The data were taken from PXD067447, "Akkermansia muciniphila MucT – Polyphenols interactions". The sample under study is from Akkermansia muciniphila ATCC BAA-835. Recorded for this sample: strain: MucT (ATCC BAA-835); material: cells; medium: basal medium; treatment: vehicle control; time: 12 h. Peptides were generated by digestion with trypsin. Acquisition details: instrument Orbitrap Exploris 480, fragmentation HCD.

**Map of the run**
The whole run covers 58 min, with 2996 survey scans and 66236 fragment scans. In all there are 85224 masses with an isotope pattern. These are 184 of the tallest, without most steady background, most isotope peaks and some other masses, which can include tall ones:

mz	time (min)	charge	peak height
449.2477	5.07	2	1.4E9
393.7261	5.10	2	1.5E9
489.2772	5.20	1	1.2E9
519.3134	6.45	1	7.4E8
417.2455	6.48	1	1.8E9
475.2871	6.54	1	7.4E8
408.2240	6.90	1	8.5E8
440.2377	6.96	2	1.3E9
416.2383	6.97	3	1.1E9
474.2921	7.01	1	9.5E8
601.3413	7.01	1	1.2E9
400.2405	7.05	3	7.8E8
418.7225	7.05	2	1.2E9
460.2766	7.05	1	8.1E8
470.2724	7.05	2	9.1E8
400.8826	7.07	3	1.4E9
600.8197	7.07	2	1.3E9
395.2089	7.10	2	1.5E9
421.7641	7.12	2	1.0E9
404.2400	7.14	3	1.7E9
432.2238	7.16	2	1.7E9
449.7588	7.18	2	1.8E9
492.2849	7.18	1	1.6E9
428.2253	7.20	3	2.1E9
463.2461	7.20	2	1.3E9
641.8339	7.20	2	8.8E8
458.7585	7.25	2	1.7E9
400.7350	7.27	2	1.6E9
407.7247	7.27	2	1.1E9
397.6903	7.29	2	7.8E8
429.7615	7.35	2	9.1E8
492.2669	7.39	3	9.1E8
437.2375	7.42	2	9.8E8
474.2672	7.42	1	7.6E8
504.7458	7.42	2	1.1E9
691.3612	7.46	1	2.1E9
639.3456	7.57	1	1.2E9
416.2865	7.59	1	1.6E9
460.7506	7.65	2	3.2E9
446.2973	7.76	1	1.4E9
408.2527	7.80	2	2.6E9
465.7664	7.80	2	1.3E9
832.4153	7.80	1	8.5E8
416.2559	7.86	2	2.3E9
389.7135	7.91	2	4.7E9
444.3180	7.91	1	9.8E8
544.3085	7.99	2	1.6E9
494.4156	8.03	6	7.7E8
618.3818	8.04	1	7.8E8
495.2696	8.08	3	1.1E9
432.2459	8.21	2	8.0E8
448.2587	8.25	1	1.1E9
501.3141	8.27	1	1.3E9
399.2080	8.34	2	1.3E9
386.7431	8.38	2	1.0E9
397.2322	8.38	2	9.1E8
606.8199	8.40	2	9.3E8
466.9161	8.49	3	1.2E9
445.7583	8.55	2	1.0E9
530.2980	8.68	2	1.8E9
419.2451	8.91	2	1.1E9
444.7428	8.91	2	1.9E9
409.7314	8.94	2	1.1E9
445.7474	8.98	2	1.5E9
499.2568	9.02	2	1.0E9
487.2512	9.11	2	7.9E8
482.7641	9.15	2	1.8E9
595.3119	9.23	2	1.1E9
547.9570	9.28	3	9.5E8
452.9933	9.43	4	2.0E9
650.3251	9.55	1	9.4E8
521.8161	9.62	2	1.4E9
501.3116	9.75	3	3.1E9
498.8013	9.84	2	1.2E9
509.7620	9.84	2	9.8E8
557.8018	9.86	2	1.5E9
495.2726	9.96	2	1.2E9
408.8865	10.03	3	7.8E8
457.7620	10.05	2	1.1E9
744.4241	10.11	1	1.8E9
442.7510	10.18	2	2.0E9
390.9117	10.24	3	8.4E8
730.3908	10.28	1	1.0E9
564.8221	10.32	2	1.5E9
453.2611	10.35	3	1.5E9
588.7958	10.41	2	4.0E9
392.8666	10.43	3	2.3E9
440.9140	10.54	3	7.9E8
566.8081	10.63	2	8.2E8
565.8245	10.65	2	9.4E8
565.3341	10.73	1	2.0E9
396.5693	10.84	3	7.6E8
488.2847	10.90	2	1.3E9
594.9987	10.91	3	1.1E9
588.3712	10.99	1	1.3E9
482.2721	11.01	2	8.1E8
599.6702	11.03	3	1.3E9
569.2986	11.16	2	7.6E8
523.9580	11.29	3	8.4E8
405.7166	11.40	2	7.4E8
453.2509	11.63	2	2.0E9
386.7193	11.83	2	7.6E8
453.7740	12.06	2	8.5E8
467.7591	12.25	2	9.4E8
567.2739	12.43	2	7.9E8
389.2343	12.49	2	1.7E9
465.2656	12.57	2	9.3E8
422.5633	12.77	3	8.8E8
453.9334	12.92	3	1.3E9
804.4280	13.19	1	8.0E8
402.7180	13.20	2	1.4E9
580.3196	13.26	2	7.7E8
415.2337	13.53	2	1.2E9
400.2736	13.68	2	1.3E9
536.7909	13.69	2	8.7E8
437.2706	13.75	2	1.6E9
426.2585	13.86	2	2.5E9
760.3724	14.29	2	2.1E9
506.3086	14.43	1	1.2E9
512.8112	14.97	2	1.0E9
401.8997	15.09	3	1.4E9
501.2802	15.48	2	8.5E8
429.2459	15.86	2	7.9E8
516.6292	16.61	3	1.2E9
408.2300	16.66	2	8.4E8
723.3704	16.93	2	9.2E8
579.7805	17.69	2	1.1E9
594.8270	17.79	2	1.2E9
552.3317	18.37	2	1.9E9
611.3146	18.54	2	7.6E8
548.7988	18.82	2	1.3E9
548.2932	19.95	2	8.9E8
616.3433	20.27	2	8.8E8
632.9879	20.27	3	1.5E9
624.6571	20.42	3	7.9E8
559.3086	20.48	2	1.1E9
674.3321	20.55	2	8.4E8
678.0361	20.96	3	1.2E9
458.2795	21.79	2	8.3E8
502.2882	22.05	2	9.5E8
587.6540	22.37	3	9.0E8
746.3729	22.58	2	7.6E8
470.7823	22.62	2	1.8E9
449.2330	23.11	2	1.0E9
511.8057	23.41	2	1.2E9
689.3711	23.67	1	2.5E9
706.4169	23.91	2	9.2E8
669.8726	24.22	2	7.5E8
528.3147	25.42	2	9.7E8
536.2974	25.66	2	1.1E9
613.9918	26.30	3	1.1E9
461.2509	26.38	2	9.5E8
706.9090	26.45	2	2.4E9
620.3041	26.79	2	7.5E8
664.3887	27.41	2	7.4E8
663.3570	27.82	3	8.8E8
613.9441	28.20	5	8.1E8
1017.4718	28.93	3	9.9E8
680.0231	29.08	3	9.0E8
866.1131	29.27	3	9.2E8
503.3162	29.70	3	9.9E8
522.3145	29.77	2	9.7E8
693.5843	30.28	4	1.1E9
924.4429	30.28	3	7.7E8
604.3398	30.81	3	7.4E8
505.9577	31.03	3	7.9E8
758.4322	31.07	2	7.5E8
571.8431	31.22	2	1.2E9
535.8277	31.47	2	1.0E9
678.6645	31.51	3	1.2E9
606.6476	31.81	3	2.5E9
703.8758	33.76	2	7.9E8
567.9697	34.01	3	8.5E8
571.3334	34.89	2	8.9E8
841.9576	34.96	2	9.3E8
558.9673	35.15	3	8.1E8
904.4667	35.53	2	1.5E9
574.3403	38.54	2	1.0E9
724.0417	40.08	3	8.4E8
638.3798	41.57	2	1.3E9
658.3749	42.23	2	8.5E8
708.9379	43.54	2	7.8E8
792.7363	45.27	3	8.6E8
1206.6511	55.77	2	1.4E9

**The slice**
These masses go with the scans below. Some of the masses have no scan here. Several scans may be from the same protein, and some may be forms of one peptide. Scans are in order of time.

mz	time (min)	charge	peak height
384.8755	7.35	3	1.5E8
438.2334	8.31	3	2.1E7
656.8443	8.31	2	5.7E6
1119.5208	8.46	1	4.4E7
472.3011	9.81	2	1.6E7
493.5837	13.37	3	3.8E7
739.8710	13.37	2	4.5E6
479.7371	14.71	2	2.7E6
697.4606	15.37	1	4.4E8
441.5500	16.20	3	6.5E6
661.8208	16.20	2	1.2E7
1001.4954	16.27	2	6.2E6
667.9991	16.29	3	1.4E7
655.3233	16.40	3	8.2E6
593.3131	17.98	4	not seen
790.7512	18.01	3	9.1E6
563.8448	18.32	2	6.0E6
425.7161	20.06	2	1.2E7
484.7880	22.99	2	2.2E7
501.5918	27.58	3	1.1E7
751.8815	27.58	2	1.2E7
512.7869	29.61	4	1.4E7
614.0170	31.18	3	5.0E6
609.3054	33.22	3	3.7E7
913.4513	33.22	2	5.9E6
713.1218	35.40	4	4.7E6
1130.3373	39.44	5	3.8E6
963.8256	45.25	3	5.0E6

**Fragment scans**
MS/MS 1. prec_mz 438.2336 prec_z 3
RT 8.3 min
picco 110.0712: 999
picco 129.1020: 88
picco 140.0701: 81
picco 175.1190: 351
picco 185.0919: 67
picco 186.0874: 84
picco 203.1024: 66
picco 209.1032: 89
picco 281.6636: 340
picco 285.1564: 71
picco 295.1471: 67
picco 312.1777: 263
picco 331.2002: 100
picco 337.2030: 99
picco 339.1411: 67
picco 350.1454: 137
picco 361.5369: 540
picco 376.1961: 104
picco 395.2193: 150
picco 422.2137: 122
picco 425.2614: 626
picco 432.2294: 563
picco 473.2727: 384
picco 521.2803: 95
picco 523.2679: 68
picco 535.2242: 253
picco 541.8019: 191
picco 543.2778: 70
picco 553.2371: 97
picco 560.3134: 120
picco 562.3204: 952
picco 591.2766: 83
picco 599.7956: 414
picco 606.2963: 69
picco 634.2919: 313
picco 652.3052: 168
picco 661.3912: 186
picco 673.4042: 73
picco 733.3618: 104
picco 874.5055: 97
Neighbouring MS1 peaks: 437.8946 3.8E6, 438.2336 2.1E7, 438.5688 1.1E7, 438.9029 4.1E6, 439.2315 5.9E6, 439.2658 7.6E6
Ions assigned: 175.12 [y1], 312.18 [y2], 425.26 [y3], 562.32 [y4], 281.66 [y4^2], 661.39 [y5], 331.20 [y5^2], 874.51 [y7], 473.27 [y8^2], 541.80 [y9^2], 361.54 [y9^3], 395.22 [y10^3], 553.24 [b5], 652.31 [b6], 350.15 [b3-H2O], 535.22 [b5-H2O], 634.29 [b6-H2O], 733.36 [b7-H2O], 203.10 [a2], 432.23 [prec-H2O^3], 186.09 [int. AN], 209.10 [int. HA], 285.16 [int. ANV], 422.21 [int. HANV], 110.07 [imm H]
Top candidate: ETHANVVHLHR
Confidence: near certain, 99%
Other contenders: none found
From: DUF58 domain-containing protein (Amuc_1780, B2UMP2)

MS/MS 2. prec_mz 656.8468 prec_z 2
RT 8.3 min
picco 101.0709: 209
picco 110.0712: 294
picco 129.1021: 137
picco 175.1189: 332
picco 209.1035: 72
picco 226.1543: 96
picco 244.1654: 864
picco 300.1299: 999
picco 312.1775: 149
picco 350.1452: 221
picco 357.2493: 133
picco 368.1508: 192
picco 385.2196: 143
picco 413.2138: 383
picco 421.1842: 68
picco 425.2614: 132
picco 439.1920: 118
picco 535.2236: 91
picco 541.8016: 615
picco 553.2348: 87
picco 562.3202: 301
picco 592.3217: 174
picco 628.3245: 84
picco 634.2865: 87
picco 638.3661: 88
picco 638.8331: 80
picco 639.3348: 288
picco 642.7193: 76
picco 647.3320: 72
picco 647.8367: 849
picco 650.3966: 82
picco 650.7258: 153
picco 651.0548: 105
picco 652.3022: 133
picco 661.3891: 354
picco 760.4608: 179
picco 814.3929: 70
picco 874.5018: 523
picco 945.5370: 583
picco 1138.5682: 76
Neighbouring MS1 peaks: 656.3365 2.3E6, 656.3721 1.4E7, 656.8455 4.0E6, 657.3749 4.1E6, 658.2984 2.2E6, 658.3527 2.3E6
Same neutral mass as scan 1, at another charge and at about the same time. Shared peaks include scan 1's b6, y1, y2, y3, y4, y5, y7 and y9^2.
Ions assigned: 175.12 [y1], 312.18 [y2], 425.26 [y3], 562.32 [y4], 661.39 [y5], 760.46 [y6], 874.50 [y7], 945.54 [y8], 541.80 [y9^2], 592.32 [y10^2], 368.15 [b3], 439.19 [b4], 553.23 [b5], 652.30 [b6], 1138.57 [b10], 350.15 [b3-H2O], 421.18 [b4-H2O], 535.22 [b5-H2O], 634.29 [b6-H2O], 647.84 [prec-H2O^2], 209.10 [int. HA], 110.07 [imm H]
Top candidate: ETHANVVHLHR
Confidence: near certain, 99%
Other contenders: none found
From: DUF58 domain-containing protein (Amuc_1780, B2UMP2)

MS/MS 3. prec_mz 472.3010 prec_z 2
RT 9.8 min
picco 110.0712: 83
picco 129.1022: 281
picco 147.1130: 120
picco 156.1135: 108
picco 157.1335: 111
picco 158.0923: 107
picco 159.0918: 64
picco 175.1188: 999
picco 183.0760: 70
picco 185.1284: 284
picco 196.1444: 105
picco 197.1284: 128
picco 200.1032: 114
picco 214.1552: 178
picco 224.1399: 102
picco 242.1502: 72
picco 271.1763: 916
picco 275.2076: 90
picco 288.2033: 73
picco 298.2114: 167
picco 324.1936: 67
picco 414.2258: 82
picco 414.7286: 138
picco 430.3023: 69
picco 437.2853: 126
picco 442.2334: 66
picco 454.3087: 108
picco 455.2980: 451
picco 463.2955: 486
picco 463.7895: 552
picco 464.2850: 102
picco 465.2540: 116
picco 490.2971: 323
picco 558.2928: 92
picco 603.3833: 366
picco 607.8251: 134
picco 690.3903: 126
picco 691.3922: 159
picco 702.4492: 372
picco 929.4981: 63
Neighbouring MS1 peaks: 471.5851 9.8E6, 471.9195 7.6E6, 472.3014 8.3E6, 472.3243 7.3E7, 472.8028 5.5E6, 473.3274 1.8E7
Ions assigned: 147.11 [y1], 275.21 [y2], 490.30 [y4], 603.38 [y5], 702.45 [y6], 242.15 [b2], 454.31 [b4], 129.10 [y1-H2O], 224.14 [b2-H2O], 324.19 [b3-NH3], 214.16 [a2], 463.30 [prec-H2O^2], 463.79 [prec-NH3^2]
Top candidate: QLVLSQKK
Confidence: near certain, 99%
Other contenders: none found
From: DUF58 domain-containing protein (Amuc_1780, B2UMP2)

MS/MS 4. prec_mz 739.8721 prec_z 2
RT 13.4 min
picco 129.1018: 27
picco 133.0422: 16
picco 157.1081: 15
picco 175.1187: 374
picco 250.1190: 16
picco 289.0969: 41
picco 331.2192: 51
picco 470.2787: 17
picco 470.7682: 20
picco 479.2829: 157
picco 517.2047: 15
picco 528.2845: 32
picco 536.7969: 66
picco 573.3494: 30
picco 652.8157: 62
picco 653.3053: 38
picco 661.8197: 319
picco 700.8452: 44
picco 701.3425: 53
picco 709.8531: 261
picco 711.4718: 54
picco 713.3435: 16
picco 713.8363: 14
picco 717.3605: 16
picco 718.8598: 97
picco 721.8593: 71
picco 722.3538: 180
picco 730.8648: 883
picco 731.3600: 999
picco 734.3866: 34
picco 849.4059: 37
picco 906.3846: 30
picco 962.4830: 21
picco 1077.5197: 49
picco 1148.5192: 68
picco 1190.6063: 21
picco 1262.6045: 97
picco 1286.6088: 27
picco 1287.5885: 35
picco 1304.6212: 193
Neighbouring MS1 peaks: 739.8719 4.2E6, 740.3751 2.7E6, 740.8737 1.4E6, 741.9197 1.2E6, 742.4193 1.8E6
Ions assigned: 175.12 [y1], 331.22 [y2], 573.35 [y4], 479.28 [y7^2], 536.80 [y8^2], 906.38 [b7], 1148.52 [b9], 1304.62 [b10], 652.82 [b10^2], 157.11 [y1-H2O], 470.28 [y7-H2O^2], 470.77 [y7-NH3^2], 528.28 [y8-NH3^2], 1286.61 [b10-H2O], 1287.59 [b10-NH3], 250.12 [a2], 730.86 [prec-H2O^2], 731.36 [prec-NH3^2]
Top candidate: NYEDRVELERR
Confidence: near certain, 99%
Other contenders: none found
From: Small ribosomal subunit biogenesis GTPase RsgA (rsgA, B2UNU0)

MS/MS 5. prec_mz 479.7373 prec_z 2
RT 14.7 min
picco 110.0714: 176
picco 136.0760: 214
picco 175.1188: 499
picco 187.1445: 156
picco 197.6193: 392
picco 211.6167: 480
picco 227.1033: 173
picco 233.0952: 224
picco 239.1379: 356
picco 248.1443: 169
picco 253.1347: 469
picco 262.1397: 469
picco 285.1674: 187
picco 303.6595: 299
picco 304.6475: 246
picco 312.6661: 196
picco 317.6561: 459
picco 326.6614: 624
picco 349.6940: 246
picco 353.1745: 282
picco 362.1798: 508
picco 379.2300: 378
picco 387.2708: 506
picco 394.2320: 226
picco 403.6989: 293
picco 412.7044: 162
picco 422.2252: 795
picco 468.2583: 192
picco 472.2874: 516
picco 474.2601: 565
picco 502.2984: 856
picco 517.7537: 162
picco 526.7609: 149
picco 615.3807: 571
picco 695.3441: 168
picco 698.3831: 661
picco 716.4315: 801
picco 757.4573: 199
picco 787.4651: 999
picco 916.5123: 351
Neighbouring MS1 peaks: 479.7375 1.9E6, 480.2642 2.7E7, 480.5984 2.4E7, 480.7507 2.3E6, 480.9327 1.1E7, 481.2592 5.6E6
Ions assigned: 175.12 [y1], 472.29 [y4], 698.38 [y6], 349.69 [y6^2], 233.10 [a2]
Top candidate: MEPEPSIR
Confidence: toss-up, 55%
Other contenders: something else (toss-up, 45%)
From: Thiamine-monophosphate kinase (thiL, B2UPF2), if the peptide is right
Probable co-eluting peptide: RAGHTEATIDLVR [z=3] - 285.17 [b3], 387.27 [y3], 422.23 [b4], 502.30 [y4], 615.38 [y5], 716.43 [y6], 787.47 [y7], 916.51 [y8]

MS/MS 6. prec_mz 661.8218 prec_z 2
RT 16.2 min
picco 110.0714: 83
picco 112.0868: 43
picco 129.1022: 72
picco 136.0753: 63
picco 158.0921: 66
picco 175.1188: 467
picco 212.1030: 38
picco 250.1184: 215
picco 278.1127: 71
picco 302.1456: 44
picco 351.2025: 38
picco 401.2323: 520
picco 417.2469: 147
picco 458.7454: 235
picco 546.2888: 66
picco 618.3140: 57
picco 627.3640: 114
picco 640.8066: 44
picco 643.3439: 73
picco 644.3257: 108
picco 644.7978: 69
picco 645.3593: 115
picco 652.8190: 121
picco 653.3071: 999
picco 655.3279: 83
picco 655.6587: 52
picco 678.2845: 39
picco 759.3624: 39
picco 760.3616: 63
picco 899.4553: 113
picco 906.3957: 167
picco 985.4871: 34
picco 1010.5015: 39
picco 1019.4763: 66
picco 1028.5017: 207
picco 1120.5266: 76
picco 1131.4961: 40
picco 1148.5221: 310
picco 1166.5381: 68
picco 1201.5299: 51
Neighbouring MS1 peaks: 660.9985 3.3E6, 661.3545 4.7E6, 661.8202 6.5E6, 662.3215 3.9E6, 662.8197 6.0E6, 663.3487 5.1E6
Compared with scan 4, this peptide measures about 156.10 Da lighter. Shared peaks include scan 4's b7, b9 and y1. Shifted by that mass, divided by the ion's charge: scan 4's y4 to 417.25 (y3 here), y7^2 to 401.23 (y6^2 here), y8^2 to 458.75 (y7^2 here).
Ions assigned: 175.12 [y1], 417.25 [y3], 546.29 [y4], 645.36 [y5], 401.23 [y6^2], 458.75 [y7^2], 278.11 [b2], 678.28 [b5], 906.40 [b7], 1019.48 [b8], 1148.52 [b9], 158.09 [y1-NH3], 899.46 [y7-NH3], 1028.50 [y8-NH3], 1131.50 [b9-NH3], 250.12 [a2], 1120.53 [a9], 652.82 [prec-H2O^2], 653.31 [prec-NH3^2], 112.09 [imm R-NH3], 136.08 [imm Y]
Top candidate: NYEDRVELER
Confidence: near certain, 99%
Other contenders: none found
From: Small ribosomal subunit biogenesis GTPase RsgA (rsgA, B2UNU0)

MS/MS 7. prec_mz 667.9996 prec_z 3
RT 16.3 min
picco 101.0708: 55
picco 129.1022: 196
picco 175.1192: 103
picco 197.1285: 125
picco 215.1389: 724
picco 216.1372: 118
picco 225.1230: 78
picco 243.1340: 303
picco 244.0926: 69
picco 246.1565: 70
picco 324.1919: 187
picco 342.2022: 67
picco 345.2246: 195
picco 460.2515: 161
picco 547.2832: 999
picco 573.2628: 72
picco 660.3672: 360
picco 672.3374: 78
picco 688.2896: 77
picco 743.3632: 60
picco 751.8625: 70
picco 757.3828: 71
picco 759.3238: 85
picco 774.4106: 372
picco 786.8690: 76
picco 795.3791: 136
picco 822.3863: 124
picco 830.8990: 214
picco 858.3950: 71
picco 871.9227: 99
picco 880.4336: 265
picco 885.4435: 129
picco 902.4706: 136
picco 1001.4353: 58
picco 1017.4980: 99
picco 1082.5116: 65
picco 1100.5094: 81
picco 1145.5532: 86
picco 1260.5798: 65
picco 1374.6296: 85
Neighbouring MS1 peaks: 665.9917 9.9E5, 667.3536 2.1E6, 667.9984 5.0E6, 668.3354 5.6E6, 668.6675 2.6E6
Ions assigned: 175.12 [y1], 246.16 [y2], 345.22 [y3], 460.25 [y4], 547.28 [y5], 660.37 [y6], 774.41 [y7], 902.47 [y8], 1017.50 [y9], 1145.55 [y11], 1260.58 [y12], 1374.63 [y13], 751.86 [y14^2], 795.38 [y15^2], 830.90 [y16^2], 880.43 [y17^2], 243.13 [b2], 342.20 [b3], 757.38 [y7-NH3], 885.44 [y8-NH3], 786.87 [y15-NH3^2], 822.39 [y16-NH3^2], 871.92 [y17-NH3^2], 225.12 [b2-H2O], 324.19 [b3-H2O], 1082.51 [b11-H2O], 215.14 [a2], 244.09 [int. DQ], 101.07 [imm Q]
Top candidate: EIVASKNDGADQNISDVAR
Confidence: near certain, 99%
Other contenders: none found
From: DUF58 domain-containing protein (Amuc_1780, B2UMP2)

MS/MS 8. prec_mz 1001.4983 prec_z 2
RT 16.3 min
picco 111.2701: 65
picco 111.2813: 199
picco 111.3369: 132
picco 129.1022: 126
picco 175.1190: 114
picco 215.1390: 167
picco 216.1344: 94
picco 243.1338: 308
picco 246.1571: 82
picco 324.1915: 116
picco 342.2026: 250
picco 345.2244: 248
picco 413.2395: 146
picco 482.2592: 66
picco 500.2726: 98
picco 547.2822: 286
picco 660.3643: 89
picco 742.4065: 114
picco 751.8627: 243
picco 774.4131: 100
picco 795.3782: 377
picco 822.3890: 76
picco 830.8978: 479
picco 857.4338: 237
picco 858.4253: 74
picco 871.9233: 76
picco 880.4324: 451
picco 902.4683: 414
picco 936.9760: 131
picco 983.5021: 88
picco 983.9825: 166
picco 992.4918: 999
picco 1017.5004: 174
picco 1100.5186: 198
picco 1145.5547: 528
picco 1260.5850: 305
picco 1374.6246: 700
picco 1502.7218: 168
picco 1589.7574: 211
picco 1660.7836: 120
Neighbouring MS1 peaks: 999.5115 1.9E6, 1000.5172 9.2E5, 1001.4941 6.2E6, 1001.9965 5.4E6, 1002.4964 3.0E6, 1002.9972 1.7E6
Same neutral mass as scan 7, in a different charge state and at about the same time. The peaks in common include that scan's y9, y11, y12, y13, y14^2, y15^2, y16^2 and y17^2.
Ions assigned: 175.12 [y1], 246.16 [y2], 345.22 [y3], 547.28 [y5], 660.36 [y6], 774.41 [y7], 902.47 [y8], 1017.50 [y9], 1145.55 [y11], 1260.59 [y12], 1374.62 [y13], 1502.72 [y14], 751.86 [y14^2], 1589.76 [y15], 795.38 [y15^2], 1660.78 [y16], 830.90 [y16^2], 880.43 [y17^2], 936.98 [y18^2], 243.13 [b2], 342.20 [b3], 413.24 [b4], 500.27 [b5], 742.41 [b7], 857.43 [b8], 1100.52 [b11], 822.39 [y16-NH3^2], 871.92 [y17-NH3^2], 324.19 [b3-H2O], 482.26 [b5-H2O], 215.14 [a2], 992.49 [prec-H2O^2], 216.13 [int. SK]
Top candidate: EIVASKNDGADQNISDVAR
Confidence: near certain, 99%
Other contenders: none found
From: DUF58 domain-containing protein (Amuc_1780, B2UMP2)

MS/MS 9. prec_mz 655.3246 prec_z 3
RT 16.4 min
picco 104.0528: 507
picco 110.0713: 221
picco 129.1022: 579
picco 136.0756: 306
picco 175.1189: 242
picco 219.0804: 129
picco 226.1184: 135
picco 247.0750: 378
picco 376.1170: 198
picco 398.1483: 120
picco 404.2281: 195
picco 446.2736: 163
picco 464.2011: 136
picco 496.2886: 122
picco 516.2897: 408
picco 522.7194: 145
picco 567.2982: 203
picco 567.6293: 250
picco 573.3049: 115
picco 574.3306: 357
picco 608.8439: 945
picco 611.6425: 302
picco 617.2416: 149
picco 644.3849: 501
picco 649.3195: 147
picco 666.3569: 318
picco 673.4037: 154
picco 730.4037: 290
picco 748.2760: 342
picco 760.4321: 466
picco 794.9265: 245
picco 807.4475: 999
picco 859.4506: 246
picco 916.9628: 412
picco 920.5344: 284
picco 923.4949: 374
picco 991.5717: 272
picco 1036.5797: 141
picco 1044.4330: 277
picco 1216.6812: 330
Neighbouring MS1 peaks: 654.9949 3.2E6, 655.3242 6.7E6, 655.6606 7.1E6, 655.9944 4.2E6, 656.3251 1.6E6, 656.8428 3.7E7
Ions assigned: 175.12 [y1], 516.29 [y4], 644.38 [y5], 807.45 [y6], 404.23 [y6^2], 920.53 [y7], 991.57 [y8], 496.29 [y8^2], 1216.68 [y10], 608.84 [y10^2], 666.36 [y11^2], 730.40 [y12^2], 794.93 [y13^2], 859.45 [y14^2], 573.30 [y14^3], 916.96 [y15^2], 611.64 [y15^3], 247.08 [b2], 376.12 [b3], 748.28 [b6], 1044.43 [b9], 522.72 [b9^2], 219.08 [a2], 649.32 [prec-H2O^3], 226.12 [int. PQ], 104.05 [imm M], 136.08 [imm Y]
Top candidate: MDEEKDPQAIYKQNVR
Confidence: near certain, 99%
Other contenders: none found
From: Uncharacterized protein (Amuc_1365, B2UKR6)

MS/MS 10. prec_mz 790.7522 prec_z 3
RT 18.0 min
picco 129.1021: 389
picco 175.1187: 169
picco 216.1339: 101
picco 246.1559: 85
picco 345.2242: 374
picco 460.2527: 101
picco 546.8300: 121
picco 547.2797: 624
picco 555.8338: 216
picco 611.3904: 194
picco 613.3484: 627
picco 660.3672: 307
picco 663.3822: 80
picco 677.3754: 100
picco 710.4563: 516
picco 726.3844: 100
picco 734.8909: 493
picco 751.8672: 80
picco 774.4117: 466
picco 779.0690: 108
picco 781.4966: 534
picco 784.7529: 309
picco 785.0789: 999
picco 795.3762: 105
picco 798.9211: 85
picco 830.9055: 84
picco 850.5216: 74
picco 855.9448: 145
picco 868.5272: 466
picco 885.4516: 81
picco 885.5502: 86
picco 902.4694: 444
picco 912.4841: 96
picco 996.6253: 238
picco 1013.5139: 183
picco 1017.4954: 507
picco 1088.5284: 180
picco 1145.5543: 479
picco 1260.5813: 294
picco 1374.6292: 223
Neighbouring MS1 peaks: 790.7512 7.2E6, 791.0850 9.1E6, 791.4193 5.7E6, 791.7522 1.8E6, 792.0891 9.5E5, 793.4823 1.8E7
Compared with scan 8, this peptide measures about 368.25 Da heavier. The peaks in common include that scan's y8, y9, y11, y12, y13, y14^2, y15^2 and y16^2. Shifted by that mass: that scan's b2 to 611.39 (b5 here), b3 to 710.46 (b6 here), b4 to 781.50 (b7 here), b5 to 868.53 (b8 here).
Ions assigned: 175.12 [y1], 246.16 [y2], 345.22 [y3], 460.25 [y4], 547.28 [y5], 660.37 [y6], 774.41 [y7], 902.47 [y8], 1017.50 [y9], 1088.53 [y10], 1145.55 [y11], 1260.58 [y12], 1374.63 [y13], 751.87 [y14^2], 795.38 [y15^2], 830.91 [y16^2], 611.39 [b5], 710.46 [b6], 781.50 [b7], 868.53 [b8], 996.63 [b9], 555.83 [b10^2], 613.35 [b11^2], 677.38 [b13^2], 734.89 [b14^2], 798.92 [b15^2], 855.94 [b16^2], 912.48 [b17^2], 1013.51 [b19^2], 885.45 [y8-NH3], 850.52 [b8-H2O], 546.83 [b10-H2O^2], 726.38 [b14-NH3^2], 784.75 [prec-H2O^3], 785.08 [prec-NH3^3], 216.13 [int. SK]
Top candidate: IVREIVASKNDGADQNISDVAR
Confidence: near certain, 99%
Other contenders: none found
From: DUF58 domain-containing protein (Amuc_1780, B2UMP2)

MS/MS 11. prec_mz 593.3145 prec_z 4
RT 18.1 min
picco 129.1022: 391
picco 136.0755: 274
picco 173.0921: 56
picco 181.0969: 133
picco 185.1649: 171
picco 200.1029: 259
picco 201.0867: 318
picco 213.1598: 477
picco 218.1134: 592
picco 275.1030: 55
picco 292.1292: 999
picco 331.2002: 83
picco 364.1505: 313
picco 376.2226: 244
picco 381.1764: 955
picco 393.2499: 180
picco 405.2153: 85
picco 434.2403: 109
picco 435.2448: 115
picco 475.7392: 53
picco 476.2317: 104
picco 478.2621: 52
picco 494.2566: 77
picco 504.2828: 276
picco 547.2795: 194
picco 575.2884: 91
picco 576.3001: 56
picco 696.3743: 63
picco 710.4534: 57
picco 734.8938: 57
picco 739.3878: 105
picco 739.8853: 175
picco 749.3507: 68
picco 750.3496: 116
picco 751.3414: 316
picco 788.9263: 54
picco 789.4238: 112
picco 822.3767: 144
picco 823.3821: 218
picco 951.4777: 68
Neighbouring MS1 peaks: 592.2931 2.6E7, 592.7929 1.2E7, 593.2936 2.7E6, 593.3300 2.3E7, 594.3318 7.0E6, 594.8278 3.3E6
The same neutral mass as scan 10, in a different charge state and at about the same time. The peaks in common include scan 10's b6, b14^2 and y5.
Ions assigned: 547.28 [y5], 213.16 [b2], 710.45 [b6], 734.89 [b14^2], 822.38 [y16-NH3^2], 185.16 [a2]
Top candidate: IVREIVASKNDGADQNISDVAR
Confidence: toss-up, 60%
Other contenders: something else (toss-up, 40%)
From: DUF58 domain-containing protein (Amuc_1780, B2UMP2), if the peptide is right

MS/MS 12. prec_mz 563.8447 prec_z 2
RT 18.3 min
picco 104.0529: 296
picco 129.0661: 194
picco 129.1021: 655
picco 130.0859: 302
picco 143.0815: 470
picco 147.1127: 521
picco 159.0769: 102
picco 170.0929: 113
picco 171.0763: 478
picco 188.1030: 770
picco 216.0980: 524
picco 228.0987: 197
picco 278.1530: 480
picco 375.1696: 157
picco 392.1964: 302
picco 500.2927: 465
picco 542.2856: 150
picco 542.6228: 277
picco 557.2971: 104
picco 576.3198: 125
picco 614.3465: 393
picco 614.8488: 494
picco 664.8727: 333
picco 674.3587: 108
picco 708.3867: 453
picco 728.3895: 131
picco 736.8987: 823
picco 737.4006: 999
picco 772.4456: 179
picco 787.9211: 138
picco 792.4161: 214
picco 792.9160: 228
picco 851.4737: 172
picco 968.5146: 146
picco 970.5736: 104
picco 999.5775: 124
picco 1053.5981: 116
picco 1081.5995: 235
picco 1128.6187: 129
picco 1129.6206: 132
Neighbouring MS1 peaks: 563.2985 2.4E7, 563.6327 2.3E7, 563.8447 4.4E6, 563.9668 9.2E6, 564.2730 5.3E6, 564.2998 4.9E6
Ions assigned: 147.11 [y1], 216.10 [b3], 129.10 [y1-H2O], 130.09 [y1-NH3], 188.10 [a3]
Top candidate: SGATPLILLNK
Confidence: long shot, 35%
Other contenders: something else (likely, 65%)
From: a variant or close relative of Small ribosomal subunit biogenesis GTPase RsgA (rsgA, B2UNU0), if the peptide is right
Probable co-eluting peptide: NTGSTVEARPVALNMK [z=3] - 278.15 [y2], 392.20 [y3], 576.32 [y5], 999.58 [y9], 1128.62 [y10]

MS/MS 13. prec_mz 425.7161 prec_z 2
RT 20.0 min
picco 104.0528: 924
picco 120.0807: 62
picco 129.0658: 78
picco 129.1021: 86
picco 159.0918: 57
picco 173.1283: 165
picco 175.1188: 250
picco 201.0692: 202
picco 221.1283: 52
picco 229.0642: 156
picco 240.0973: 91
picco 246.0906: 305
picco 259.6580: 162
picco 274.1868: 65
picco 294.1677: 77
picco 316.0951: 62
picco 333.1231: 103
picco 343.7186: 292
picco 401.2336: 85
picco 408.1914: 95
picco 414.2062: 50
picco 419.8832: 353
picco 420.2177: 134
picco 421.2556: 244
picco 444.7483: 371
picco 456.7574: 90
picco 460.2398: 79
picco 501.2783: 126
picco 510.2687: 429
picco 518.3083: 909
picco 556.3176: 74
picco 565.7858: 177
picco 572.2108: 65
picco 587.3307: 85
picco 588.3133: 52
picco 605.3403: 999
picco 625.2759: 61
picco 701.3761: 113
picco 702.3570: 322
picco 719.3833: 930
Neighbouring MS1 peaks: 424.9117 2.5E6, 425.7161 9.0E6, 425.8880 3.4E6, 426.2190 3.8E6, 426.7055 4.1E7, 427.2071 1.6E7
Ions assigned: 175.12 [y1], 274.19 [y2], 421.26 [y3], 518.31 [y4], 259.66 [y4^2], 605.34 [y5], 719.38 [y6], 246.09 [b2], 333.12 [b3], 501.28 [y4-NH3], 587.33 [y5-H2O], 588.31 [y5-NH3], 294.17 [y5-H2O^2], 701.38 [y6-H2O], 702.36 [y6-NH3], 229.06 [b2-NH3], 316.10 [b3-NH3], 104.05 [imm M], 120.08 [imm F]
Top candidate: MNSPFVR
Confidence: near certain, 99%
Other contenders: none found
From: DUF58 domain-containing protein (Amuc_1780, B2UMP2)

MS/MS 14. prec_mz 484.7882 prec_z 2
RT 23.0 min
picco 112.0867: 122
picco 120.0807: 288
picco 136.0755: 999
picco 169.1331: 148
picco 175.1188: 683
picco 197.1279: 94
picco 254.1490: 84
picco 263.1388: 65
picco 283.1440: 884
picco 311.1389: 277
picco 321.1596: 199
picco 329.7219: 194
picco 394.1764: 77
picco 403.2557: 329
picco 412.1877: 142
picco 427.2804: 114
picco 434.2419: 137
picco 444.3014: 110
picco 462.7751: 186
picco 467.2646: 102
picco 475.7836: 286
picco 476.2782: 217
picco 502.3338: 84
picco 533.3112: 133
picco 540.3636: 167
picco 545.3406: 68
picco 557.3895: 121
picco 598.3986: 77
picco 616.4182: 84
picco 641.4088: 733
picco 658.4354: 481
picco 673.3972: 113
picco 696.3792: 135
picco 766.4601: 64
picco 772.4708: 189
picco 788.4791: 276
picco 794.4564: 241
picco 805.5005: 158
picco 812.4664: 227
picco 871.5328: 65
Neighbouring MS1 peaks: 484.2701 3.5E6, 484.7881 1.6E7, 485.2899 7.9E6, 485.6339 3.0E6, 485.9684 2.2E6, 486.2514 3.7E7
Ions assigned: 175.12 [y1], 444.30 [y3], 557.39 [y4], 658.44 [y5], 329.72 [y5^2], 805.50 [y6], 403.26 [y6^2], 311.14 [b2], 412.19 [b3], 794.46 [b6], 427.28 [y3-NH3], 540.36 [y4-NH3], 641.41 [y5-NH3], 788.48 [y6-NH3], 394.18 [b3-H2O], 283.14 [a2], 766.46 [a6], 475.78 [prec-H2O^2], 476.28 [prec-NH3^2], 112.09 [imm R-NH3], 120.08 [imm F], 136.08 [imm Y]
Top candidate: YFTLIRR
Confidence: near certain, 99%
Other contenders: none found
From: Small ribosomal subunit biogenesis GTPase RsgA (rsgA, B2UNU0)

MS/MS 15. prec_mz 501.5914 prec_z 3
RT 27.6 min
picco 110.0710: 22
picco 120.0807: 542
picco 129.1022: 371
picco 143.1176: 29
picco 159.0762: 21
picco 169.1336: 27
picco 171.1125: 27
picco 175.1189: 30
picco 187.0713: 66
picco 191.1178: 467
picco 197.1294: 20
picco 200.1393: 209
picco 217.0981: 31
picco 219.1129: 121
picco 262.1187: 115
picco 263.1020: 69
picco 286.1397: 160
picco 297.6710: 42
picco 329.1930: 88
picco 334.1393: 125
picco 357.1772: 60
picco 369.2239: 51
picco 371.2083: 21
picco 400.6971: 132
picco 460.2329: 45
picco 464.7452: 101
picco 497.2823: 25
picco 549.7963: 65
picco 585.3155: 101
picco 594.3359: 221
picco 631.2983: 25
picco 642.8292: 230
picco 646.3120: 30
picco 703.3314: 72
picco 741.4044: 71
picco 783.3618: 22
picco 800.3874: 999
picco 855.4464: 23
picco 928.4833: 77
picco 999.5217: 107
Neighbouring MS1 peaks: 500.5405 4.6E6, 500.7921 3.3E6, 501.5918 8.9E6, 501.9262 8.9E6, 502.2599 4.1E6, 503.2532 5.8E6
Ions assigned: 175.12 [y1], 329.19 [y3], 460.23 [y4], 646.31 [y5], 703.33 [y6], 800.39 [y7], 400.70 [y7^2], 928.48 [y8], 464.75 [y8^2], 999.52 [y9], 549.80 [y10^2], 585.32 [y11^2], 642.83 [y12^2], 219.11 [b2], 334.14 [b3], 783.36 [y7-NH3], 191.12 [a2], 143.12 [int. AV-CO], 159.08 [int. DA-CO], 171.11 [int. AV], 187.07 [int. DA], 200.14 [int. AK], 263.10 [int. FD], 286.14 [int. DAV], 357.18 [int. DAVA], 120.08 [imm F]
Top candidate: AFDAVAKPGWMPGR
Confidence: near certain, 99%
Other contenders: none found
From: Small ribosomal subunit biogenesis GTPase RsgA (rsgA, B2UNU0)
Probable co-eluting peptide: FNFPQPPR [z=2] - 262.12 [b2], 369.22 [y3], 497.28 [y4], 594.34 [y5], 741.40 [y6], 855.45 [y7]

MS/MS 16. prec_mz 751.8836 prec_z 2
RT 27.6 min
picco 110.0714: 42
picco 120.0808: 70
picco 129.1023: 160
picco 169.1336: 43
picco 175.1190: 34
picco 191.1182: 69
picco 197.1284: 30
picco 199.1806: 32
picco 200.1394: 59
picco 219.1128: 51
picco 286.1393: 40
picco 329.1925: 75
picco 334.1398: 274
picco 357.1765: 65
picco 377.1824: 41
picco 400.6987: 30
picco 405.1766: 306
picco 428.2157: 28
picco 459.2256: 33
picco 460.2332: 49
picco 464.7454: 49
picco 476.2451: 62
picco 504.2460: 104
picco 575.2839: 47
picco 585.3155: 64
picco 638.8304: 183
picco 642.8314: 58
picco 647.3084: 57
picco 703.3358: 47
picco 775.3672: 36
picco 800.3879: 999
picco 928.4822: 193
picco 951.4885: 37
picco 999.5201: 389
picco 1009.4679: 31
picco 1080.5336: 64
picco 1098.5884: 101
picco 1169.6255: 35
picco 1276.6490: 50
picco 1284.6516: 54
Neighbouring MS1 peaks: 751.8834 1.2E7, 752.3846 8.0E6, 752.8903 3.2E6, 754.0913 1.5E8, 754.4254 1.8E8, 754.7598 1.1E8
The same neutral mass as scan 15, at another charge and at about the same time. The peaks in common include scan 15's y6, y7, y7^2, y8, y8^2, y9, y11^2 and y12^2.
Ions assigned: 175.12 [y1], 329.19 [y3], 460.23 [y4], 703.34 [y6], 800.39 [y7], 400.70 [y7^2], 928.48 [y8], 464.75 [y8^2], 999.52 [y9], 1098.59 [y10], 1169.63 [y11], 585.32 [y11^2], 1284.65 [y12], 642.83 [y12^2], 219.11 [b2], 334.14 [b3], 405.18 [b4], 504.25 [b5], 575.28 [b6], 191.12 [a2], 377.18 [a4], 200.14 [int. AK], 286.14 [int. DAV], 357.18 [int. DAVA], 120.08 [imm F]
Top candidate: AFDAVAKPGWMPGR
Confidence: near certain, 99%
Other contenders: none found
From: Small ribosomal subunit biogenesis GTPase RsgA (rsgA, B2UNU0)

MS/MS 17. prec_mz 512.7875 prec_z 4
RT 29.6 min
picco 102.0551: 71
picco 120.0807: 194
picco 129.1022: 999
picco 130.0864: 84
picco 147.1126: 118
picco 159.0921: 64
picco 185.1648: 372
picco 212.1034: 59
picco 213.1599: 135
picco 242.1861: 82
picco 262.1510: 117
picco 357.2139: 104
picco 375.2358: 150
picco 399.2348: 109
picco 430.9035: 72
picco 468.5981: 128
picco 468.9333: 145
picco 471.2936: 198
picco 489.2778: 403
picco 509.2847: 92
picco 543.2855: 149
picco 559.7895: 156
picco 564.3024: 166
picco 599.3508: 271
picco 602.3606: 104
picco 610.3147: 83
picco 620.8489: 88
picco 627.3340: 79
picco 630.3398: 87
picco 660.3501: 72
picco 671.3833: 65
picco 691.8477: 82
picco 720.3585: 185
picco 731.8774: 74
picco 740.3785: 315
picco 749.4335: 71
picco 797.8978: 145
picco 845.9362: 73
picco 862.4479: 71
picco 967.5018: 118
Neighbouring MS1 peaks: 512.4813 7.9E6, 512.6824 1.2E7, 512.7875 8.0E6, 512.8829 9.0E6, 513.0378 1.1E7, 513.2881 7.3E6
Ions assigned: 262.15 [y2], 375.24 [y3], 489.28 [y4], 602.36 [y5], 749.43 [y6], 967.50 [y8], 627.33 [y11^2], 740.38 [y13^2], 797.90 [y14^2], 213.16 [b2], 731.88 [y13-NH3^2], 185.16 [a2], 357.21 [int. LKD], 102.06 [imm E], 120.08 [imm F]
Top candidate: VILKDPETGKSMFLNLSR
Confidence: near certain, 99%
Other contenders: none found
From: DUF58 domain-containing protein (Amuc_1780, B2UMP2)

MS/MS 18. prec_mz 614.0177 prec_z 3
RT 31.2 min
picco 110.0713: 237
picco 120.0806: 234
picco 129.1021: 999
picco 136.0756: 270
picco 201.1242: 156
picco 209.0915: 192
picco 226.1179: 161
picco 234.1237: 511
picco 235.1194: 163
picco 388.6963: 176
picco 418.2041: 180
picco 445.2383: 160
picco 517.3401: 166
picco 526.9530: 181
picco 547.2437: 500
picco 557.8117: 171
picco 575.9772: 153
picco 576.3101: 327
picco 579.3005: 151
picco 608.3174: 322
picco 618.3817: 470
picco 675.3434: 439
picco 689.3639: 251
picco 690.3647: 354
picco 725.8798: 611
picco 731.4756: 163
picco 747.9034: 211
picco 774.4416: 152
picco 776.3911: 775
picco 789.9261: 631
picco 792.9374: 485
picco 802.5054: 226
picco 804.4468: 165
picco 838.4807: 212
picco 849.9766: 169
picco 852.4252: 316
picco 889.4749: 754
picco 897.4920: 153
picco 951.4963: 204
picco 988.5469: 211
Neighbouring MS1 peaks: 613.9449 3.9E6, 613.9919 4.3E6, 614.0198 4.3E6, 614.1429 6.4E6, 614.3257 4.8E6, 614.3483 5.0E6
Ions assigned: 897.49 [y7], 792.94 [y13^2], 110.07 [imm H], 120.08 [imm F]
Top candidate: AALGQLNFKHDFIPIR
Confidence: toss-up, 60%
Other contenders: something else (toss-up, 40%)
From: DUF58 domain-containing protein (Amuc_1780, B2UMP2), if the peptide is right
Probable co-eluting peptide: NFKAEVYVLTKEEGGR [z=3] - 418.20 [y4], 547.24 [y5], 675.34 [y6], 689.36 [b6], 776.39 [y7], 852.43 [b7], 889.47 [y8], 951.50 [b8], 988.55 [y9]

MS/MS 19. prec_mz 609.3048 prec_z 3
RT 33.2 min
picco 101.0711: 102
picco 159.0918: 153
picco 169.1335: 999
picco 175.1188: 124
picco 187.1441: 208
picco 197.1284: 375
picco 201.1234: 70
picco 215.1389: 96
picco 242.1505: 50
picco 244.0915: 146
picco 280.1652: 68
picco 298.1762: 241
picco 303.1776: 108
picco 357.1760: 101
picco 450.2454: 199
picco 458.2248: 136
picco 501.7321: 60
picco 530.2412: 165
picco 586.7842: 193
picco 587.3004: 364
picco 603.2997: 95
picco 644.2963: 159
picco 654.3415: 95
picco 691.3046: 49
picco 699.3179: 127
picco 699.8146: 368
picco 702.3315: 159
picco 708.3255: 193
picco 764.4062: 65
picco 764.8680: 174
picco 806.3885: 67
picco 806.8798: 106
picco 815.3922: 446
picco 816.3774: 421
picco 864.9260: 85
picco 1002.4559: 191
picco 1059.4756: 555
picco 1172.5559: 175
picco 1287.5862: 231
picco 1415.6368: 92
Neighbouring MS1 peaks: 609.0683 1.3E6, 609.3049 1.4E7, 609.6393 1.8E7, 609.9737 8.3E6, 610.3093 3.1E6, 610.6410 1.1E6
Ions assigned: 175.12 [y1], 303.18 [y2], 450.25 [y3], 587.30 [y4], 702.33 [y5], 816.38 [y6], 1002.46 [y7], 501.73 [y7^2], 1059.48 [y8], 530.24 [y8^2], 1172.56 [y9], 586.78 [y9^2], 1287.59 [y10], 644.30 [y10^2], 1415.64 [y11], 708.33 [y11^2], 764.87 [y12^2], 815.39 [y13^2], 864.93 [y14^2], 197.13 [b2], 298.18 [b3], 654.34 [b6], 699.32 [y11-H2O^2], 699.81 [y11-NH3^2], 806.39 [y13-H2O^2], 806.88 [y13-NH3^2], 280.17 [b3-H2O], 169.13 [a2], 603.30 [prec-H2O^3], 187.14 [int. TL-CO], 201.12 [int. VT], 215.14 [int. TL], 242.15 [int. LQ], 244.09 [int. QD], 357.18 [int. LQD], 458.22 [int. TLQD], 101.07 [imm Q], 159.09 [imm W]
Top candidate: PVTLQDLGWNDHFQR
Confidence: near certain, 99%
Other contenders: none found
From: Small ribosomal subunit biogenesis GTPase RsgA (rsgA, B2UNU0)

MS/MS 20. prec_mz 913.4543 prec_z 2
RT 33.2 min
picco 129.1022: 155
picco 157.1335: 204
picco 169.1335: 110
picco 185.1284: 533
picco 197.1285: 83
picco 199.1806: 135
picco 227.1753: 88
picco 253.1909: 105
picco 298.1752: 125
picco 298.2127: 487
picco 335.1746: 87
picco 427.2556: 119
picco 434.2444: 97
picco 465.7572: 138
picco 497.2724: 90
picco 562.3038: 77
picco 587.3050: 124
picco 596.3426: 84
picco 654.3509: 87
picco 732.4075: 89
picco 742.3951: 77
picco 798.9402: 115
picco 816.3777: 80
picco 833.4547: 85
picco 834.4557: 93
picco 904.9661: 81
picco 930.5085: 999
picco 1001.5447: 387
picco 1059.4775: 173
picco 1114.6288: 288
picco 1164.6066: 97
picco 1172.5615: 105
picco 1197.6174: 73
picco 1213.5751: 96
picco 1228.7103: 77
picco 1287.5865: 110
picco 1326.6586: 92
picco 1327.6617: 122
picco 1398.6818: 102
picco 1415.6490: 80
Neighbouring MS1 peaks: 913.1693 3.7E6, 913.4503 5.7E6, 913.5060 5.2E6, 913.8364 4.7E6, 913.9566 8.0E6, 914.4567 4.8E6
Same neutral mass as scan 19, in a different charge state and at about the same time. Shared peaks include that scan's b3, b6, y4, y6, y8, y9, y10 and y11.
Ions assigned: 587.31 [y4], 816.38 [y6], 1059.48 [y8], 1172.56 [y9], 1287.59 [y10], 1415.65 [y11], 197.13 [b2], 298.18 [b3], 654.35 [b6], 169.13 [a2]
Top candidate: PVTLQDLGWNDHFQR
Confidence: near certain, 99%
Other contenders: none found
From: Small ribosomal subunit biogenesis GTPase RsgA (rsgA, B2UNU0)
Probable co-eluting peptide: IALIEYKDGEKSYILAPTGLQVGMK [z=3] - 185.13 [b2], 298.21 [b3], 335.17 [y3], 434.24 [y4], 562.30 [y5], 732.41 [y7], 833.45 [y8], 930.51 [y9], 1001.54 [y10], 1114.63 [y11]

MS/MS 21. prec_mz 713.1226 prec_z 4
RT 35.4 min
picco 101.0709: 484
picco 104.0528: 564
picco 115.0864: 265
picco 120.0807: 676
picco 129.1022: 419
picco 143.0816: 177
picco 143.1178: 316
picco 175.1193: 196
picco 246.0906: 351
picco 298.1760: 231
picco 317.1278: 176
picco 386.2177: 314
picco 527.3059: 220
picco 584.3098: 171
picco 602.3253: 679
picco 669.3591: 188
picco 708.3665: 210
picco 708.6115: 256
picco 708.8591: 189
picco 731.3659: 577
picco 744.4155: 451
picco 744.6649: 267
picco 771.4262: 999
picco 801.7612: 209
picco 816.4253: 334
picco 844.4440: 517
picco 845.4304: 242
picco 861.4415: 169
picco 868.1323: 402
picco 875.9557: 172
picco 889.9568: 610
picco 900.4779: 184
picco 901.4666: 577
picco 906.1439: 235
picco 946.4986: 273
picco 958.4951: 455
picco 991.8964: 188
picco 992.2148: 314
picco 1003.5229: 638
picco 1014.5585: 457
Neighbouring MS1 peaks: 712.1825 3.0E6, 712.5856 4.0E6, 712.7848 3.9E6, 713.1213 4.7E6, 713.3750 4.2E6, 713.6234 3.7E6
Ions assigned: 175.12 [y1], 602.33 [y5], 731.37 [y6], 844.44 [y7], 958.50 [y8], 816.43 [b14^2], 889.96 [b15^2], 946.50 [b16^2], 1003.52 [b17^2], 669.36 [b17^3], 584.31 [y5-H2O], 143.12 [a2], 708.61 [prec-H2O^4], 708.86 [prec-NH3^4], 120.08 [imm F]
Top candidate: AVDEGKLDKERYLNFLNLENEIAR
Confidence: very likely, 90%
Other contenders: none found
From: Small ribosomal subunit biogenesis GTPase RsgA (rsgA, B2UNU0)

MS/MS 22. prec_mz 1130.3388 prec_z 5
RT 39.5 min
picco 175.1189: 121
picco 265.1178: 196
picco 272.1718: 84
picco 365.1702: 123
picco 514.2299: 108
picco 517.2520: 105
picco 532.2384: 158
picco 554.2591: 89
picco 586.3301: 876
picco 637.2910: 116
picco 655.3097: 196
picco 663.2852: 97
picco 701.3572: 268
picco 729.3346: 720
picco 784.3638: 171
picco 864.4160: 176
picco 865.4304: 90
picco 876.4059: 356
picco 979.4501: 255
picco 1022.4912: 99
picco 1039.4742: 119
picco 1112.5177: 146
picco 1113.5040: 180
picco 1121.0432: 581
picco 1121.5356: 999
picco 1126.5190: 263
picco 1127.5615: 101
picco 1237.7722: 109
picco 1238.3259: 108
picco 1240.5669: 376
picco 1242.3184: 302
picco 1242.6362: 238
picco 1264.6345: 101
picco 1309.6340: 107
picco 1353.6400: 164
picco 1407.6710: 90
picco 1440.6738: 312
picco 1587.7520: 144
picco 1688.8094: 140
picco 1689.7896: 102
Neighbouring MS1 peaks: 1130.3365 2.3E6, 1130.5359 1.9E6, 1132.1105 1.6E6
Ions assigned: none made
Top candidate: unassigned

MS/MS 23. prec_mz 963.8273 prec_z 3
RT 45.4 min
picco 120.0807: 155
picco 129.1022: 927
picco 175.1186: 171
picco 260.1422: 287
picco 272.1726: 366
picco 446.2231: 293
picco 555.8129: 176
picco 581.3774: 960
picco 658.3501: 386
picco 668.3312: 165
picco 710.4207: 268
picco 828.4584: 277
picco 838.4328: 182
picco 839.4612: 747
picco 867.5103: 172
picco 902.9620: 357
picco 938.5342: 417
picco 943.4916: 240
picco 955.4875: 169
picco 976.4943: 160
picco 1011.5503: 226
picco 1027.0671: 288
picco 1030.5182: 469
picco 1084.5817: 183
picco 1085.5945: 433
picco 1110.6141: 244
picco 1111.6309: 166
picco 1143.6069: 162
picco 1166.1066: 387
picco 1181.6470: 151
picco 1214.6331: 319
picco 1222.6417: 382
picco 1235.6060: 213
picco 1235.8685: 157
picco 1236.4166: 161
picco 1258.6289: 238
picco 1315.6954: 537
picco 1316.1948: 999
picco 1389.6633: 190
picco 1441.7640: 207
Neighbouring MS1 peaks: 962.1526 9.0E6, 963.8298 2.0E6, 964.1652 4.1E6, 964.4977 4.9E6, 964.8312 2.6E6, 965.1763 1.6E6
Ions assigned: 175.12 [y1], 272.17 [y2], 658.35 [y6], 828.46 [y8], 943.49 [y9], 1030.52 [y10], 1143.61 [y11], 1258.63 [y12], 1389.66 [y13], 867.51 [b9], 1011.55 [b11], 1110.61 [b12], 555.81 [b12^2], 1181.65 [b13], 120.08 [b2-NH3^2]
Top candidate: VREGGILAASGVATSMMDLSDGLGTDLPR
Confidence: very likely, 90%
Other contenders: none found
From: Thiamine-monophosphate kinase (thiL, B2UPF2)

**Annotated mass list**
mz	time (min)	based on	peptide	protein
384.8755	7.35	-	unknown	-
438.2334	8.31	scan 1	ETHANVVHLHR	DUF58 domain-containing protein (B2UMP2)
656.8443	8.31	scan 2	ETHANVVHLHR	DUF58 domain-containing protein (B2UMP2)
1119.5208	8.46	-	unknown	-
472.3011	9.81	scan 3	QLVLSQKK	DUF58 domain-containing protein (B2UMP2)
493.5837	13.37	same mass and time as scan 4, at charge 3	NYEDRVELERR	rsgA
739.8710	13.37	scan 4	NYEDRVELERR	rsgA
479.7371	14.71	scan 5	MEPEPSIR (uncertain)	thiL, if the peptide is right
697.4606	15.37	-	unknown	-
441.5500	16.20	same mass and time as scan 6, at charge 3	NYEDRVELER	rsgA
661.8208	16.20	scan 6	NYEDRVELER	rsgA
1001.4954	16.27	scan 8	EIVASKNDGADQNISDVAR	DUF58 domain-containing protein (B2UMP2)
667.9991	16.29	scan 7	EIVASKNDGADQNISDVAR	DUF58 domain-containing protein (B2UMP2)
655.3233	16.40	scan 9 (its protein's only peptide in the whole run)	MDEEKDPQAIYKQNVR	Uncharacterized protein (B2UKR6) (rests on one peptide)
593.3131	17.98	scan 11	IVREIVASKNDGADQNISDVAR (uncertain)	DUF58 domain-containing protein (B2UMP2), if the peptide is right
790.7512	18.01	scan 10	IVREIVASKNDGADQNISDVAR	DUF58 domain-containing protein (B2UMP2)
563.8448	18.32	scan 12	SGATPLILLNK (only a guess)	a variant or close relative of rsgA, if the peptide is right
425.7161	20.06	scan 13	MNSPFVR	DUF58 domain-containing protein (B2UMP2)
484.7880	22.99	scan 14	YFTLIRR	rsgA
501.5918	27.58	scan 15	AFDAVAKPGWMPGR	rsgA
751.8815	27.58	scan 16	AFDAVAKPGWMPGR	rsgA
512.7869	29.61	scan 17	VILKDPETGKSMFLNLSR	DUF58 domain-containing protein (B2UMP2)
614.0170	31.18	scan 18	AALGQLNFKHDFIPIR (uncertain)	DUF58 domain-containing protein (B2UMP2), if the peptide is right
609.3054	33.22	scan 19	PVTLQDLGWNDHFQR	rsgA
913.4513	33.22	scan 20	PVTLQDLGWNDHFQR	rsgA
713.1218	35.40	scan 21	AVDEGKLDKERYLNFLNLENEIAR	rsgA
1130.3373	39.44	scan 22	unknown	-
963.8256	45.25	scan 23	VREGGILAASGVATSMMDLSDGLGTDLPR	thiL

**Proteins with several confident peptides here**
- Scans 1, 2, 3, 7, 8, 10, 13 and 17: 6 peptides of DUF58 domain-containing protein (Amuc_1780, B2UMP2). These scans cover residues 64-70, 148-177, 224-241 and 246-256 of its 296 residues. Scans 11 and 18 may belong here too.
- Scans 4, 6, 14, 15, 16, 19, 20 and 21: 6 peptides of Small ribosomal subunit biogenesis GTPase RsgA (rsgA, B2UNU0). These scans cover residues 2-30, 136-142, 305-328 and 354-364 of its 373 residues. Scan 12 may belong here too.